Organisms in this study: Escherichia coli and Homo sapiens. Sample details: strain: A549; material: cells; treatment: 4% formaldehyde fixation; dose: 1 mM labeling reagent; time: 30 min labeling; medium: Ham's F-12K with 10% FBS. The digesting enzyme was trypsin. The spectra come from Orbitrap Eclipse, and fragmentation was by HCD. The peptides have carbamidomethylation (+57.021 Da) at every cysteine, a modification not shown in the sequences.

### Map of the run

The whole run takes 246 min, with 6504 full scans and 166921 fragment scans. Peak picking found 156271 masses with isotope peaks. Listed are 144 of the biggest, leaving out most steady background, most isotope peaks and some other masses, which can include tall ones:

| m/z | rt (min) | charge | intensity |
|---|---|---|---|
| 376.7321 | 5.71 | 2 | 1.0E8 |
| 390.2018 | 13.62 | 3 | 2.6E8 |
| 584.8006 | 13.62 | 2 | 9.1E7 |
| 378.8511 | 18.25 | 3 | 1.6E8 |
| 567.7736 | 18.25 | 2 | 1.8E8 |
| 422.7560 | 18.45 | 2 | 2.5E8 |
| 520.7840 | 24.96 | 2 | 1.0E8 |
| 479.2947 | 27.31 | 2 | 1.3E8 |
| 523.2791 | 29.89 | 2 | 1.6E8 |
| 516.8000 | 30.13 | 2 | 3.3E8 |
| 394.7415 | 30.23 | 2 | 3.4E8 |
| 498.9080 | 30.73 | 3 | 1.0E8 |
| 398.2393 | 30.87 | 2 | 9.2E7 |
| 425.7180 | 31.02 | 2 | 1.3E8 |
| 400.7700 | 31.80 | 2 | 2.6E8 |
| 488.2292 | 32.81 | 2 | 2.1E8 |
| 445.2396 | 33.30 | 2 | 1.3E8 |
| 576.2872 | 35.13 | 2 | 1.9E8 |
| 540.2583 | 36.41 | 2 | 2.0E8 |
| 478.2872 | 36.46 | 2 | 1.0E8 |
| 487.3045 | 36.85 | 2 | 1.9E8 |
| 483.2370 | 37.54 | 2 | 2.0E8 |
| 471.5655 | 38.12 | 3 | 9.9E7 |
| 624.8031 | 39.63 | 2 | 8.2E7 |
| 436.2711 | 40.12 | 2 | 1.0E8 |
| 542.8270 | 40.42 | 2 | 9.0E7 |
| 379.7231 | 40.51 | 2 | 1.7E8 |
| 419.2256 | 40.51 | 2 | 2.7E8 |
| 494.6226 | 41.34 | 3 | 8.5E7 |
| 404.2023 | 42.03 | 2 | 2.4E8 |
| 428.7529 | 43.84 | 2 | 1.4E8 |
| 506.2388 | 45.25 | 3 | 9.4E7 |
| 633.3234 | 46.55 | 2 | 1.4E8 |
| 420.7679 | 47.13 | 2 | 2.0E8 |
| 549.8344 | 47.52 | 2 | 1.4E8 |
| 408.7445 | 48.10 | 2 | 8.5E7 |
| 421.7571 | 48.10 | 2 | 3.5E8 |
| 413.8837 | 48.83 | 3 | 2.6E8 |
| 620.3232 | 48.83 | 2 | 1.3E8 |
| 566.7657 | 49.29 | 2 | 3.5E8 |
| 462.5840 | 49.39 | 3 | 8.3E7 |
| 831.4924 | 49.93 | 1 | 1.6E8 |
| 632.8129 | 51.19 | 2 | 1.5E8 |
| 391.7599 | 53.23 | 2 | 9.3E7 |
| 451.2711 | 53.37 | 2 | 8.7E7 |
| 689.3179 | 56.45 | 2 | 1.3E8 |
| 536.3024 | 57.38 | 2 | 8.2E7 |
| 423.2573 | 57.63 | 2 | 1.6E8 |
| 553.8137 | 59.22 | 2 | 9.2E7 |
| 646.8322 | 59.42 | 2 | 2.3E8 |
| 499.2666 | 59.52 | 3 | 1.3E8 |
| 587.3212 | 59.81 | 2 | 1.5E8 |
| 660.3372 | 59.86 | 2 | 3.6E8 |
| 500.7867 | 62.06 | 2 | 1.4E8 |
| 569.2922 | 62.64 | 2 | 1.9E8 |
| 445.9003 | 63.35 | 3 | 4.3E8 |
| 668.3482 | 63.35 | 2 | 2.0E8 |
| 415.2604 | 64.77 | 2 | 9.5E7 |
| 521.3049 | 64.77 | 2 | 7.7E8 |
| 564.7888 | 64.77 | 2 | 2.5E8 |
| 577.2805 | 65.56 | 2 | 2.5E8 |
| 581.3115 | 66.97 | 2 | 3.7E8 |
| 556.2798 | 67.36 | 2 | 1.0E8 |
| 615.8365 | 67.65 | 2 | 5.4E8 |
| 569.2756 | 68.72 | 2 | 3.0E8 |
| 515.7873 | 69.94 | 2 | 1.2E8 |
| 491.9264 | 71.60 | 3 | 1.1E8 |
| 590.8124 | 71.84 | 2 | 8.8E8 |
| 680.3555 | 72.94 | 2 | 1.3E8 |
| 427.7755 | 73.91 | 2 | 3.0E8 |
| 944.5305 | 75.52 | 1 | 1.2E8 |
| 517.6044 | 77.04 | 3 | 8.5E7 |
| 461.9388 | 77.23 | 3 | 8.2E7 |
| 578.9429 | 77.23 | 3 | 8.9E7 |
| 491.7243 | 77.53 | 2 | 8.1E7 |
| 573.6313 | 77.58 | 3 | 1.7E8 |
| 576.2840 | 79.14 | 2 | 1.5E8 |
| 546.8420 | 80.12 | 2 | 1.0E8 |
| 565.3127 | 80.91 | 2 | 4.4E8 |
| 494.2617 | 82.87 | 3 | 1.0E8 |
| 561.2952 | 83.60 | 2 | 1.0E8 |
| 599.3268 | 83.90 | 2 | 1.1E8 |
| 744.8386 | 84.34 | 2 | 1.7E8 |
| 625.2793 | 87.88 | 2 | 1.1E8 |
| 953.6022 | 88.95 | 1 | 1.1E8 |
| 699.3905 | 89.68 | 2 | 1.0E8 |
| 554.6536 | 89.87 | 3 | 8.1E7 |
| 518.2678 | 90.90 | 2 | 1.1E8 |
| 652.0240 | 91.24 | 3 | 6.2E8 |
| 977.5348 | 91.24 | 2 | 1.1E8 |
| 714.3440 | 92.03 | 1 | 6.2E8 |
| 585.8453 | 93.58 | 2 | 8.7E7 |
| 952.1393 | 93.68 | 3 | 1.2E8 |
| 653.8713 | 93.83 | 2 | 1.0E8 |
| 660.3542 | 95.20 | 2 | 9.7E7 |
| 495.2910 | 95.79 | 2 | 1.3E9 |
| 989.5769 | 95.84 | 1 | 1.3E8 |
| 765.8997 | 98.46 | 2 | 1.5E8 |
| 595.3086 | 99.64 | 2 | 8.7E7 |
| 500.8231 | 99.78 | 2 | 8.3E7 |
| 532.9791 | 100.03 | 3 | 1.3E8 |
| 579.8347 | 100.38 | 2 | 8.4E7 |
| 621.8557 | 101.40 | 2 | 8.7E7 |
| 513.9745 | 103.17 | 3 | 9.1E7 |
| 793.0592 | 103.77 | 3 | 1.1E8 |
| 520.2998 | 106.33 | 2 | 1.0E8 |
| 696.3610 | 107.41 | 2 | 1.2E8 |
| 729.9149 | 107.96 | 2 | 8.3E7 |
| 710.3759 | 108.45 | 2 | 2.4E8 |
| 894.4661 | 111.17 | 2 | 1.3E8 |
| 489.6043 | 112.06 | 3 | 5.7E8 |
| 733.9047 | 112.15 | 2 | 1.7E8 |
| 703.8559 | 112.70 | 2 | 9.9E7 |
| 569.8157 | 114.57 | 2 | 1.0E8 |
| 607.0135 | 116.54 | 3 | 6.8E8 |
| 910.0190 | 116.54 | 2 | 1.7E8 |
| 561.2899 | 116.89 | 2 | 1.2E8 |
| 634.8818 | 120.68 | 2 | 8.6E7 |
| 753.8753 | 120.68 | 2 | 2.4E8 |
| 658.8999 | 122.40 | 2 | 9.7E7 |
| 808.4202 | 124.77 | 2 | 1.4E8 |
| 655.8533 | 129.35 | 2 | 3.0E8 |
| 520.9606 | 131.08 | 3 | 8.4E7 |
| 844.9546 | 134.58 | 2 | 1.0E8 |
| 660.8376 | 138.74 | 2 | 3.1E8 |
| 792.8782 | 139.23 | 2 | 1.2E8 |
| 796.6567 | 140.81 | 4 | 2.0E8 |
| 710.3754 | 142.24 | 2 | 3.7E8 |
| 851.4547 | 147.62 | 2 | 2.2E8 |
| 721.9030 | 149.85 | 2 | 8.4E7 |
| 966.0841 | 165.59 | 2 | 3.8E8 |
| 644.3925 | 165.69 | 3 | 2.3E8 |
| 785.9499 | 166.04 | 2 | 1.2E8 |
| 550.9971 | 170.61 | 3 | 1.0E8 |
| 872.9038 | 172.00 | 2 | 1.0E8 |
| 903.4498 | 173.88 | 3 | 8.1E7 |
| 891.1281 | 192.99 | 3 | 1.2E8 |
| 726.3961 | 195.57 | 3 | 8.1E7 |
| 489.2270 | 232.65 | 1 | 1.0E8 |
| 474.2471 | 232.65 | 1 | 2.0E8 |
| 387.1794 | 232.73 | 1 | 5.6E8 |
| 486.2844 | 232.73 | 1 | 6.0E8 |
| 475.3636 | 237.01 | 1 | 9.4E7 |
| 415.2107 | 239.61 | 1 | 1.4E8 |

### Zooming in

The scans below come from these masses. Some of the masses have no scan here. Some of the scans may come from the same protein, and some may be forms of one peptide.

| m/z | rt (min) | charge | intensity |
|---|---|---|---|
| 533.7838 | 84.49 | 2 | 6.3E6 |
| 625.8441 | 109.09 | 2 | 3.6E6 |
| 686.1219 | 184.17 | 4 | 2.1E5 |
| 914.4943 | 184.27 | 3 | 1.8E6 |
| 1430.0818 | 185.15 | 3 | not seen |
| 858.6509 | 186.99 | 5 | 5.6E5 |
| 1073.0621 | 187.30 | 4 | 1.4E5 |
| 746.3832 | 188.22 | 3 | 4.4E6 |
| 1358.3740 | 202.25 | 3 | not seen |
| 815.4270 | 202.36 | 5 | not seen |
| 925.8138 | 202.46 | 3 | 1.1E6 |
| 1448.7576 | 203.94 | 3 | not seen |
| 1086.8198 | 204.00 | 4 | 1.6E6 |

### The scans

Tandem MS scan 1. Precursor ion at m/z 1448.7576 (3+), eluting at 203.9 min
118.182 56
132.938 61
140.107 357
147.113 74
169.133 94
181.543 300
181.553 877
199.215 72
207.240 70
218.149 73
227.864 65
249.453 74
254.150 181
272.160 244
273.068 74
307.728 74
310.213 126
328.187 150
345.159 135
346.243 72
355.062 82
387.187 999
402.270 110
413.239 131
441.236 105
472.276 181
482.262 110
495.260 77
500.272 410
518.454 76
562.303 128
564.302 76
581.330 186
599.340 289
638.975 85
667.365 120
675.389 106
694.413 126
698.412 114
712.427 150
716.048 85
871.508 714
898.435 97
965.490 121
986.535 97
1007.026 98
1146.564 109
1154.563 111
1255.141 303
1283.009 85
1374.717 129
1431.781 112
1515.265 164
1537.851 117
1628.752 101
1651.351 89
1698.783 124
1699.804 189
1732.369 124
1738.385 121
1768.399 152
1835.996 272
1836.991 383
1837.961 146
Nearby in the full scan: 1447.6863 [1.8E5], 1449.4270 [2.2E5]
Fragment assignments:
147.113 y(1) +K
218.149 y(2) +A
402.270 y(4) +AL
562.303 y(5) +C
675.389 y(6) +L
871.508 y(8) +PV
986.535 y(9) +D
1835.996 y(17)
272.160 b(2) +SK(prop)
387.187 b(3) +D
500.272 b(4) +I
599.340 b(5) +V
712.427 b(6) +L
1255.141 b(22)^2+
254.150 b(2)-18
482.262 b(4)-18
581.330 b(5)-18
694.413 b(6)-18
472.276 a(4)
310.213 internal-PVL
328.187 internal-DIV
345.159 internal-LCA
413.239 internal-K(prop)DI
495.260 internal-PNSPV
667.365 internal-PVLLED
1836.991 y(17) isotope
Top candidate: SK(prop)DIVLVAYSALGSHREEPWVDPNSPVLLEDPVLCALAK
How sure: low, 40%
Close rivals: nothing close

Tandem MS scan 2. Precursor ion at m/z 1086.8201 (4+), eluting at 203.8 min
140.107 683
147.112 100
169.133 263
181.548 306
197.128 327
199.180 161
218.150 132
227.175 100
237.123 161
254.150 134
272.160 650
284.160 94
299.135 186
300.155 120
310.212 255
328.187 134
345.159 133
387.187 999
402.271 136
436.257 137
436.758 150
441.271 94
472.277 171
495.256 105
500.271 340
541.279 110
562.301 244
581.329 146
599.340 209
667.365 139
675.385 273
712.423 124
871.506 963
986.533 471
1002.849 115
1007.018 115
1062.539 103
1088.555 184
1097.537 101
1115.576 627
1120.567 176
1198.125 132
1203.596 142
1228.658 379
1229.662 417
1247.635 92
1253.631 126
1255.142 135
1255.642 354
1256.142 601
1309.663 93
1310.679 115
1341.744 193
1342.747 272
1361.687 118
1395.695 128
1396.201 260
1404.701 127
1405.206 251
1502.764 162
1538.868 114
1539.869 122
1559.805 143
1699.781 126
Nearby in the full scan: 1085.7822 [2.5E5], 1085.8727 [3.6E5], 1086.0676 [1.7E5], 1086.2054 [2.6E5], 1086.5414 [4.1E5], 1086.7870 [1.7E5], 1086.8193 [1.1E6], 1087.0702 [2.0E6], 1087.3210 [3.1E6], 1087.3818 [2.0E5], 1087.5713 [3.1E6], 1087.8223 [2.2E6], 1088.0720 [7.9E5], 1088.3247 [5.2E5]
Fragment assignments:
147.112 y(1) +K
218.150 y(2) +A
402.271 y(4) +AL
562.301 y(5) +C
675.385 y(6) +L
871.506 y(8) +PV
436.257 y(8)^2+
986.533 y(9) +D
1115.576 y(10) +E
1228.658 y(11) +L
1341.744 y(12) +L
272.160 b(2) +SK(prop)
387.187 b(3) +D
500.271 b(4) +I
599.340 b(5) +V
712.423 b(6) +L
1255.142 b(22)^2+
254.150 b(2)-18
581.329 b(5)-18
1395.695 b(25)-17^2+
472.277 a(4)
169.133 internal-PV-28
197.128 internal-PV
199.180 internal-LL-28
227.175 internal-LL
284.160 internal-SPV
299.135 internal-PNS
300.155 internal-K(prop)D
310.212 internal-PVL
328.187 internal-DIV
345.159 internal-LCA
441.271 internal-DIVL
495.256 internal-PNSPV
541.279 internal-PVLCA
667.365 internal-PVLLED
436.758 y(8)^2+ isotope
1229.662 y(11) isotope
1255.642 b(22)^2+ isotope
1256.142 b(22)^2+ 2nd isotope
1342.747 y(12) isotope
1396.201 b(25)-17^2+ isotope
Top candidate: SK(prop)DIVLVAYSALGSHREEPWVDPNSPVLLEDPVLCALAK
How sure: low, 40%
Close rivals: nothing close

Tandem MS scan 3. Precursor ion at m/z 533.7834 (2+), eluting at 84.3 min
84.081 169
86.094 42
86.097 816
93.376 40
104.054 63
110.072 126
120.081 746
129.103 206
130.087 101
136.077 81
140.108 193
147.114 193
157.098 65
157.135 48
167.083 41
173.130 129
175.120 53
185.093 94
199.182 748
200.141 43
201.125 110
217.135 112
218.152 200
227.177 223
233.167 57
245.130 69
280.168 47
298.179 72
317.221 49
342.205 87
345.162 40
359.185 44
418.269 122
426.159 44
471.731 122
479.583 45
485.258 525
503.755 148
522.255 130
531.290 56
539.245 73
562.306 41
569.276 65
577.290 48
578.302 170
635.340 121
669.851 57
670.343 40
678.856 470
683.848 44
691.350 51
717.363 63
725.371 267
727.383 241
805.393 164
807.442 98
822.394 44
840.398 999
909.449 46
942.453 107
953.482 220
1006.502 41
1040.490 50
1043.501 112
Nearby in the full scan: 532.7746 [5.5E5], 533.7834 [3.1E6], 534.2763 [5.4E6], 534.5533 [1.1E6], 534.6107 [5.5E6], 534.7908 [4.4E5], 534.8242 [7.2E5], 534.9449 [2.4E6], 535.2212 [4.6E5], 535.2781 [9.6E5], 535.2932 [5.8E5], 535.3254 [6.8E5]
Fragment assignments:
147.114 y(1) +K
418.269 y(3) +K(prop)S
578.302 y(4) +C
725.371 y(5) +F
840.398 y(6) +D
953.482 y(7) +L
227.177 b(2) +LL
342.205 b(3) +D
129.103 y(1)-18
130.087 y(1)-17
822.394 y(6)-18
199.182 a(2)
345.162 internal-CK(prop)
84.081 imm K-17
86.097 imm L/I
120.081 imm F
Top candidate: LLDFCK(prop)SK
How sure: fairly high, 90%
Close rivals: nothing close

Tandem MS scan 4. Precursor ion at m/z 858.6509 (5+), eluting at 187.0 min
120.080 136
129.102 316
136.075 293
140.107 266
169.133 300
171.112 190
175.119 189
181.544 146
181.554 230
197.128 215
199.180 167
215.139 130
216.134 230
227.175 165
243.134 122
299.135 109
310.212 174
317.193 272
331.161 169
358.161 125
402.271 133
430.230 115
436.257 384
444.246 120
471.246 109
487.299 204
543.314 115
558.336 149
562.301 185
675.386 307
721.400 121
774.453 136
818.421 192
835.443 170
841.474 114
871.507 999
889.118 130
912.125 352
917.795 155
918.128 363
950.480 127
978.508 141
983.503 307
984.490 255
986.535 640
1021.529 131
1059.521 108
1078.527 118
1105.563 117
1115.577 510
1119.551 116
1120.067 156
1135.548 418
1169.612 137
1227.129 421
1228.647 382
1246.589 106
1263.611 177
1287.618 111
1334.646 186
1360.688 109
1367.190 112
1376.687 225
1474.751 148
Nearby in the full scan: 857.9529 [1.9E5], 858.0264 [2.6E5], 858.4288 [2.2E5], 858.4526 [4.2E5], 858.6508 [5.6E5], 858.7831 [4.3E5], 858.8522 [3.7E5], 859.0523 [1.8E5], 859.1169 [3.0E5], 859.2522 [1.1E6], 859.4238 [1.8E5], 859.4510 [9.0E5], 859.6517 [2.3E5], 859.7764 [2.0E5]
Fragment assignments:
402.271 y(4)
562.301 y(5) +C
675.386 y(6) +L
774.453 y(7) +V
871.507 y(8) +P
436.257 y(8)^2+
986.535 y(9) +D
1115.577 y(10) +E
216.134 b(2) +SK
331.161 b(3) +D
444.246 b(4) +I
543.314 b(5) +V
978.508 b(18)^2+
1169.612 b(21)^2+ +PWV
1227.129 b(22)^2+ +D
818.421 b(22)^3+
889.118 b(24)^3+ +PN(deam)
1376.687 b(25)^2+ +S
918.128 b(25)^3+
950.480 b(26)^3+ +P
1474.751 b(27)^2+ +V
983.503 b(27)^3+
129.102 y(1)-18
169.133 internal-PV-28
171.112 internal-VA
197.128 internal-PV
199.180 internal-LL-28
215.139 internal-LE-28
227.175 internal-LL
243.134 internal-LE
310.212 internal-PVL
358.161 internal-LED
471.246 internal-LLED
136.075 imm Y
Top candidate: SKDIVLVAYSALGSHREEPWVDPN(deam)SPVLLEDPVLCALAK
How sure: medium, 75%
Close rivals: SKDIVLVAYSALGSHREEPWVDPNSPVLLEDPVLCALAK picked at isotope +1 (very low, 20%)

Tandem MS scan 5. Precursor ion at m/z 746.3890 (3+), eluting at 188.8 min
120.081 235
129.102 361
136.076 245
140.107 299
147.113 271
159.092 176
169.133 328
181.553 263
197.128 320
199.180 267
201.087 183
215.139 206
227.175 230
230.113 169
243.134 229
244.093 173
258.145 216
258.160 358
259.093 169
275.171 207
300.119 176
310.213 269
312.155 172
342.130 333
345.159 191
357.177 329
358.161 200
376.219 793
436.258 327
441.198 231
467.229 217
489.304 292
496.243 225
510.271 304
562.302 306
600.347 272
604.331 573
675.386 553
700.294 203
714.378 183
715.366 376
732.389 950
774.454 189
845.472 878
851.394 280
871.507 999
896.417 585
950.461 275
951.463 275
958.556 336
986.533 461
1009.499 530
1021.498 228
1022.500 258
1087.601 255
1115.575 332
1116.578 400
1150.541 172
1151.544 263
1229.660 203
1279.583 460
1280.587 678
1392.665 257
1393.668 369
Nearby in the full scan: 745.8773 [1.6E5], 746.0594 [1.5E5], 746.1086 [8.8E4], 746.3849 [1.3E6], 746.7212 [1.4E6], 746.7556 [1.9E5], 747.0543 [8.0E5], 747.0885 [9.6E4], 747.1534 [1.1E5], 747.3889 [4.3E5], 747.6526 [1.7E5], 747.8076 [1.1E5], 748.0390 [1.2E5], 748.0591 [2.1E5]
Fragment assignments:
147.113 y(1) +K
562.302 y(5)
675.386 y(6) +L
774.454 y(7) +V
871.507 y(8) +P
436.258 y(8)^2+
986.533 y(9) +D
1115.575 y(10) +E
700.294 b(6)
896.417 b(8) +PV
1009.499 b(9) +L
129.102 y(1)-18
258.160 a(2)
300.119 internal-PN(deam)S
310.213 internal-PVL
312.155 internal-VDP
342.130 internal-EDP
345.159 internal-LCA
358.161 internal-LED
441.198 internal-EDPV
496.243 internal-PN(deam)SPV
159.092 imm W
1116.578 y(10) isotope
Top candidate: WVDPN(deam)SPVLLEDPVLCALAK
How sure: fairly high, 90%
Close rivals: nothing close

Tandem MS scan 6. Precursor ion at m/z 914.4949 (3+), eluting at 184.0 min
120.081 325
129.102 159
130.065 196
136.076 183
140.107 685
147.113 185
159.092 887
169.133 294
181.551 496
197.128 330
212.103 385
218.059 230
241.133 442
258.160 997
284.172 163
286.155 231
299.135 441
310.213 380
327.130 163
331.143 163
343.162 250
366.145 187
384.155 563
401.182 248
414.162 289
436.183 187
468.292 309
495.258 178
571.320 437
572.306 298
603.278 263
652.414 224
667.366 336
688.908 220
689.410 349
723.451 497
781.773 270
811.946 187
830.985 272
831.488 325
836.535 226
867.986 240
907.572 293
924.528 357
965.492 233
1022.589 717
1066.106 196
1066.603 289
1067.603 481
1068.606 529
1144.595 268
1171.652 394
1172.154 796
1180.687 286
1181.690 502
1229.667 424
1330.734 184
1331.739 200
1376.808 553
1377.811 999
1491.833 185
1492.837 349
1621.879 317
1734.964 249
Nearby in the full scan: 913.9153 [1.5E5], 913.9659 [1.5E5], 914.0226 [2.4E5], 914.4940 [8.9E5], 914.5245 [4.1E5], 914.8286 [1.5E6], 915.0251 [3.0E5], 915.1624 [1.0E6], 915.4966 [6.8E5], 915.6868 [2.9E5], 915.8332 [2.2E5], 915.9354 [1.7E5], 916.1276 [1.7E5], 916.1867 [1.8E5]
Fragment assignments:
147.113 y(1) +K
284.172 y(2) +H
468.292 y(3) +K(prop)
652.414 y(4) +K(prop)
723.451 y(5) +A
836.535 y(6) +L
907.572 y(7) +A
1067.603 y(8) +C
1180.687 y(9) +L
1376.808 y(11) +PV
688.908 y(11)^2+
1491.833 y(12) +D
286.155 b(2) +WV
401.182 b(3) +D
1229.667 b(21)^2+
129.102 y(1)-18
258.160 a(2)
299.135 internal-PNS
310.213 internal-PVL
327.130 internal-DPN
414.162 internal-DPNS
495.258 internal-PNSPV
667.366 internal-PVLLED
159.092 imm W
689.410 y(11)^2+ isotope
1068.606 y(8) isotope
Top candidate: WVDPNSPVLLEDPVLCALAK(prop)K(prop)HK
How sure: fairly high, 90%
Close rivals: nothing close

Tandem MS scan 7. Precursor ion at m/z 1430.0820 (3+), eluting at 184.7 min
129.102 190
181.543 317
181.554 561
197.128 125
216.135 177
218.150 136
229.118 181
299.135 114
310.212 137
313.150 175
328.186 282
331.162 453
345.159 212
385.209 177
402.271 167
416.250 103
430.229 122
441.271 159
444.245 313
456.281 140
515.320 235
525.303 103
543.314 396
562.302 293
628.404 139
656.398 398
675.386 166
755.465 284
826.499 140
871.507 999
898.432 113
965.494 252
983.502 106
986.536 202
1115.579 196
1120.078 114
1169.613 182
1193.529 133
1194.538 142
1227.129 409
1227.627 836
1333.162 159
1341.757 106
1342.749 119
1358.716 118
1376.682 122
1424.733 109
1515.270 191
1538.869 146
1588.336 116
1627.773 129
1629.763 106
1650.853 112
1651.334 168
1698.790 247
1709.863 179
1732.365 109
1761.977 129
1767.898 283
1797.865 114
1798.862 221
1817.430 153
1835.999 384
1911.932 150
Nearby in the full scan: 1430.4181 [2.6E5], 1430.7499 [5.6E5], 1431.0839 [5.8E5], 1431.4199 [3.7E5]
Compared with scan 5, the neutral mass is about 2051.08 Da heavier. Recurring here: scan 5's y(5), y(6), y(8), y(9) and y(10).
Fragment assignments:
218.150 y(2) +AK
402.271 y(4) +AL
562.302 y(5) +C
675.386 y(6) +L
871.507 y(8) +PV
986.536 y(9) +D
1115.579 y(10) +E
1341.757 y(12) +LL
1835.999 y(17)
216.135 b(2) +SK
331.162 b(3) +D
444.245 b(4) +I
543.314 b(5) +V
656.398 b(6) +L
755.465 b(7) +V
826.499 b(8) +A
1120.078 b(20)^2+
1169.613 b(21)^2+ +V
1227.129 b(22)^2+ +D
129.102 y(1)-18
313.150 b(3)-18
525.303 b(5)-18
416.250 a(4)
515.320 a(5)
628.404 a(6)
197.128 internal-PV
229.118 internal-DI
299.135 internal-PNS
310.212 internal-PVL
328.186 internal-DIV
345.159 internal-LCA
441.271 internal-DIVL
456.281 internal-KDIV
1227.627 b(22)^2+ isotope
1342.749 y(12) isotope
Top candidate: SKDIVLVAYSALGSHREEPWVDPNSPVLLEDPVLCALAK
How sure: high, 99%
Close rivals: nothing close

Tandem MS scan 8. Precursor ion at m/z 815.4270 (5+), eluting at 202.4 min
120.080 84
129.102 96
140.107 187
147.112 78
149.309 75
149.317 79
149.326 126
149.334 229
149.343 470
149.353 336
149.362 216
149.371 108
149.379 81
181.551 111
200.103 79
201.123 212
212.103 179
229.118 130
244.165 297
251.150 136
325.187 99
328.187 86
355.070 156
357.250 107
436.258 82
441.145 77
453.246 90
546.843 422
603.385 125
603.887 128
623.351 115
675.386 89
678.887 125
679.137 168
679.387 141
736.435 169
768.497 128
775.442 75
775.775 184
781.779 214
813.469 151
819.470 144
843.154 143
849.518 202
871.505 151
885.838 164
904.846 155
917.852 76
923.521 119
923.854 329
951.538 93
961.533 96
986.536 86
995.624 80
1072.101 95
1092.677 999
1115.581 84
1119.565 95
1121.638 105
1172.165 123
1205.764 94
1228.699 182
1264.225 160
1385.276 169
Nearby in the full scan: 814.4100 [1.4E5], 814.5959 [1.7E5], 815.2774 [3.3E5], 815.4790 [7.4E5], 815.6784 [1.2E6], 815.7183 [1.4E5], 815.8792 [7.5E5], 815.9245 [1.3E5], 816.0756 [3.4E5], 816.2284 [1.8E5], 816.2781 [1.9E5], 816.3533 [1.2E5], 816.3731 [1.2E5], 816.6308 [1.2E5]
Against scan 7, the neutral mass is about 215.13 Da lighter. Recurring here: that scan's y(6), y(8), y(9) and y(10). Moved by the same mass, divided by the ion's charge: scan 7's b(4) to 229.118 (b(2) here), b(5) to 328.187 (b(3) here), b(22)^2+ to 1119.565 (b(20)^2+ here).
Fragment assignments:
147.112 y(1) +K
675.386 y(6)
871.505 y(8) +PV
436.258 y(8)^2+
986.536 y(9) +D
1115.581 y(10) +E
229.118 b(2) +DI
328.187 b(3) +V
1119.565 b(20)^2+
129.102 y(1)-18
201.123 a(2)
Top candidate: DIVLVAYSALGSHREEPWVDPNSPVLLEDPVLCALAK
How sure: low, 60%
Close rivals: nothing close

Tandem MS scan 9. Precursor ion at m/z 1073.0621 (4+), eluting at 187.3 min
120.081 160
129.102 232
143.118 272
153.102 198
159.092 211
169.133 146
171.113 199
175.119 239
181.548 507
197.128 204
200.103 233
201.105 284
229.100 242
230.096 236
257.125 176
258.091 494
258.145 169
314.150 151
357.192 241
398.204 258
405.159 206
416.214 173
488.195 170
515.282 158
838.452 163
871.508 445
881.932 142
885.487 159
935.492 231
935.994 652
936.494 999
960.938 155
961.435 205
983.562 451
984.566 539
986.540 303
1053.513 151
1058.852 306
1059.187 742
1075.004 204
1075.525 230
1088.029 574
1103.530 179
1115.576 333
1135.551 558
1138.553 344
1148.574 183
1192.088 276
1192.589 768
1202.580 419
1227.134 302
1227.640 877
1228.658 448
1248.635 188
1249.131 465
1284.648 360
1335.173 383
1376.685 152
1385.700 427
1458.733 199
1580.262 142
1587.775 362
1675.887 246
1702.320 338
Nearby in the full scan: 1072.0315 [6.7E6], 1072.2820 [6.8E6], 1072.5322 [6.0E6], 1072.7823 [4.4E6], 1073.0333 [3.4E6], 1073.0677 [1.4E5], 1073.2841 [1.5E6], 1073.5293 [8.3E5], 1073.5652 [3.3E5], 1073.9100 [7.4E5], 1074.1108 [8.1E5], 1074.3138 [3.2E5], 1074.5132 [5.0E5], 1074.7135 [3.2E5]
Fragment assignments:
871.508 y(8)
986.540 y(9) +D
1115.576 y(10) +E
1228.658 y(11) +L
1227.134 b(22)^2+
1376.685 b(25)^2+ +PN(deam)S
129.102 y(1)-18
159.092 imm W
Top candidate: SKDIVLVAYSALGSHREEPWVDPN(deam)SPVLLEDPVLCALAK
How sure: very low, 30%
Close rivals: SKDIVLVAYSALGSHREEPWVDPNSPVLLEDPVLCALAK picked at isotope +1 (very low, 10%)

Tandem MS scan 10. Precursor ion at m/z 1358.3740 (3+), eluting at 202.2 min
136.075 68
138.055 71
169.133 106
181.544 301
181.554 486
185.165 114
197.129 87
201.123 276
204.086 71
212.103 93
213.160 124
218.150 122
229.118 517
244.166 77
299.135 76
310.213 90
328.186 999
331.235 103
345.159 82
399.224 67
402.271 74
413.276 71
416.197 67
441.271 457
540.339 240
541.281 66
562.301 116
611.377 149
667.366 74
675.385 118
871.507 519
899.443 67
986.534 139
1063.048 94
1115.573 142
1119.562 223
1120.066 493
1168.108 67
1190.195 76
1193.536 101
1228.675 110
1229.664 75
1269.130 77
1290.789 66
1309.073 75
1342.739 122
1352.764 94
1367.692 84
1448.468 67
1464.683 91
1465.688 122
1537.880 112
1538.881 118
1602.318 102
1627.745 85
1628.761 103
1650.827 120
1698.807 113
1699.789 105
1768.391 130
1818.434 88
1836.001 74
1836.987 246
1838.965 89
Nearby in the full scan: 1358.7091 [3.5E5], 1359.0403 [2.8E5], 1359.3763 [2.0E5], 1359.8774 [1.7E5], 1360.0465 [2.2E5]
Relative to scan 7, this peptide measures about 215.12 Da lighter. Recurring here: scan 7's y(2), y(4), y(5), y(6), y(8), y(9), y(10) and y(17). Moved by the same mass: scan 7's b(4) to 229.118 (b(2) here), b(5) to 328.186 (b(3) here), b(6) to 441.271 (b(4) here), b(7) to 540.339 (b(5) here), b(8) to 611.377 (b(6) here).
Fragment assignments:
218.150 y(2) +AK
331.235 y(3) +L
402.271 y(4) +A
562.301 y(5) +C
675.385 y(6) +L
871.507 y(8) +PV
986.534 y(9) +D
1115.573 y(10) +E
1537.880 y(14)
1836.001 y(17) +PNS
229.118 b(2) +DI
328.186 b(3) +V
441.271 b(4) +L
540.339 b(5) +V
611.377 b(6) +A
1119.562 b(20)^2+
201.123 a(2)
413.276 a(4)
169.133 internal-PV-28
185.165 internal-IV-28
197.129 internal-PV
212.103 internal-PN
213.160 internal-IV
299.135 internal-PNS
310.213 internal-PVL
345.159 internal-LCA
416.197 internal-CALA
541.281 internal-PVLCA
667.366 internal-PVLLED
136.075 imm Y
1120.066 b(20)^2+ isotope
1538.881 y(14) isotope
Top candidate: DIVLVAYSALGSHREEPWVDPNSPVLLEDPVLCALAK
How sure: fairly high, 90%
Close rivals: nothing close

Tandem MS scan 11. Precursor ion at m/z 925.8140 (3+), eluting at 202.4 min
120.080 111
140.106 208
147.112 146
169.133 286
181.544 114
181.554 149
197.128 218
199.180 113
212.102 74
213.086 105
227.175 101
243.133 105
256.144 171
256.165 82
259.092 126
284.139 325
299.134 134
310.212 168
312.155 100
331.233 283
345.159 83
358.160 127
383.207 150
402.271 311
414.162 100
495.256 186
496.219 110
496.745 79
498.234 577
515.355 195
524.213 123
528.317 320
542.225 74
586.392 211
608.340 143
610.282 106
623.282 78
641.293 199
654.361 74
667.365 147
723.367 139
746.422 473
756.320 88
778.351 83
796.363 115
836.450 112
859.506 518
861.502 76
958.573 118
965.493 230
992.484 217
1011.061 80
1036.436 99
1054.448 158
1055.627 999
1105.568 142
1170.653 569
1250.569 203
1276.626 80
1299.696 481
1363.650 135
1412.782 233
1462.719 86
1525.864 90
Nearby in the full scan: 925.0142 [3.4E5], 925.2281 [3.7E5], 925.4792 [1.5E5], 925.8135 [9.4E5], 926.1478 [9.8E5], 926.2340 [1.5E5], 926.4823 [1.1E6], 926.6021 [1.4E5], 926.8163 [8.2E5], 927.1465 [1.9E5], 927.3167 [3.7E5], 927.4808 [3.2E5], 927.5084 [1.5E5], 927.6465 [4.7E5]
Fragment assignments:
147.112 y(1) +K
331.233 y(2) +K(prop)
402.271 y(3) +A
515.355 y(4) +L
586.392 y(5) +A
746.422 y(6) +C
859.506 y(7) +L
958.573 y(8) +V
1055.627 y(9) +P
528.317 y(9)^2+
1170.653 y(10) +D
1299.696 y(11) +E
1412.782 y(12) +L
1525.864 y(13) +L
861.502 y(15)^2+ +PV
259.092 b(2) +EE
542.225 b(4) +PW
641.293 b(5) +V
756.320 b(6) +D
1054.448 b(9) +PNS
1250.569 b(11) +PV
1363.650 b(12) +L
524.213 b(4)-18
623.282 b(5)-18
1036.436 b(9)-18
169.133 internal-PV-28
197.128 internal-PV
199.180 internal-LL-28
212.102 internal-PN
213.086 internal-DP
227.175 internal-LL
243.133 internal-LE
256.144 internal-PW-28
256.165 internal-AK(prop)
284.139 internal-PW
299.134 internal-PNS
310.212 internal-PVL
312.155 internal-VDP
345.159 internal-LCA
358.160 internal-LED
383.207 internal-PWV
414.162 internal-DPNS
495.256 internal-PNSPV
498.234 internal-PWVD
608.340 internal-PNSPVL
654.361 internal-PVLCAL
667.365 internal-PVLLED
Top candidate: EEPWVDPNSPVLLEDPVLCALAK(prop)K
How sure: fairly high, 90%
Close rivals: nothing close

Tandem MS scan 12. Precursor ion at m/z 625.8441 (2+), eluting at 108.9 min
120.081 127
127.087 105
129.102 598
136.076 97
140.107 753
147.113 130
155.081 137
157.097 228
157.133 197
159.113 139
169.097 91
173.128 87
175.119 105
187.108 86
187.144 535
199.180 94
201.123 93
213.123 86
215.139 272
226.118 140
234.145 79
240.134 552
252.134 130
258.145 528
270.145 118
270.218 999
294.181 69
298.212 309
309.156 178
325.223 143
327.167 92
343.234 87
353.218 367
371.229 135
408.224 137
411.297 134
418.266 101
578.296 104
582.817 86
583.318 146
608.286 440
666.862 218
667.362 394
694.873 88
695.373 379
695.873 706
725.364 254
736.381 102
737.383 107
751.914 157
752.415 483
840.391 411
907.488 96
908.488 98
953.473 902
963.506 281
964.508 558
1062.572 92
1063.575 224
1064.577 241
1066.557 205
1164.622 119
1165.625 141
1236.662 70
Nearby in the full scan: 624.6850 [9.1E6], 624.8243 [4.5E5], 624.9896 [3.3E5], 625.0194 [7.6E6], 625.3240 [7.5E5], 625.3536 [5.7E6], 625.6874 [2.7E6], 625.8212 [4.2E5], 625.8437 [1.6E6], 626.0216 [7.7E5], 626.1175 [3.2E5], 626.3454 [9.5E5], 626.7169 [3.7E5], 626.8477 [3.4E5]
Compared with scan 3, the neutral mass is about 184.12 Da heavier. Recurring here: scan 3's y(1), y(3), y(4), y(5), y(6) and y(7). Shifted by that mass: that scan's b(2) to 411.297 (b(3) here).
Fragment assignments:
147.113 y(1) +K
234.145 y(2) +S
418.266 y(3) +K(prop)
578.296 y(4) +C
725.364 y(5) +F
840.391 y(6) +D
953.473 y(7) +L
1066.557 y(8) +L
298.212 b(2) +K(prop)L
411.297 b(3) +L
129.102 y(1)-18
157.133 a(1)
270.218 a(2)
120.081 imm F
Top candidate: K(prop)LLDFCK(prop)SK
How sure: fairly high, 90%
Close rivals: nothing close

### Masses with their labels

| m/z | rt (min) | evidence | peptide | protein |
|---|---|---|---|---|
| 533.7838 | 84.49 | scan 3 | LLDFCK(prop)SK | AKR1C2 (or a close relative) |
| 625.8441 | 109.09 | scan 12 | K(prop)LLDFCK(prop)SK | AKR1C2 (or a close relative) |
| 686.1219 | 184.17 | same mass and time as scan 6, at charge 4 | WVDPNSPVLLEDPVLCALAK(prop)K(prop)HK | AKR1C2 (or a close relative) |
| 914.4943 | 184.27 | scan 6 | WVDPNSPVLLEDPVLCALAK(prop)K(prop)HK | AKR1C2 (or a close relative) |
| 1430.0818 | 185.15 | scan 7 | SKDIVLVAYSALGSHREEPWVDPNSPVLLEDPVLCALAK | AKR1C2 (or a close relative) |
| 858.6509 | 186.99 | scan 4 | SKDIVLVAYSALGSHREEPWVDPN(deam)SPVLLEDPVLCALAK (uncertain) | AKR1C2 (or a close relative) |
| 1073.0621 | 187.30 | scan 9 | SKDIVLVAYSALGSHREEPWVDPN(deam)SPVLLEDPVLCALAK (only a guess) | AKR1C2 (or a close relative), if the peptide is right |
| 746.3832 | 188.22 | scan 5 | WVDPN(deam)SPVLLEDPVLCALAK | AKR1C2 (or a close relative) |
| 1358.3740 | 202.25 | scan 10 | DIVLVAYSALGSHREEPWVDPNSPVLLEDPVLCALAK | AKR1C2 (or a close relative) |
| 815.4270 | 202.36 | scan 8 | DIVLVAYSALGSHREEPWVDPNSPVLLEDPVLCALAK (uncertain) | AKR1C2 (or a close relative), if the peptide is right |
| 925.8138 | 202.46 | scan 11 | EEPWVDPNSPVLLEDPVLCALAK(prop)K | AKR1C2 (or a close relative) |
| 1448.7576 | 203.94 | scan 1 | SK(prop)DIVLVAYSALGSHREEPWVDPNSPVLLEDPVLCALAK (only a guess) | AKR1C2 (or a close relative), if the peptide is right |
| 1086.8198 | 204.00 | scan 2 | SK(prop)DIVLVAYSALGSHREEPWVDPNSPVLLEDPVLCALAK (only a guess) | AKR1C2 (or a close relative), if the peptide is right |

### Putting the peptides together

- Scans 3, 4, 5, 6, 7, 10, 11 and 12: 7 peptides of Aldo-keto reductase family 1 member C2 (AKR1C2, P52895). These scans cover residues 201-249 of its 323 residues. Each could also come from a close relative. Scans 1, 2, 8 and 9 may belong here too.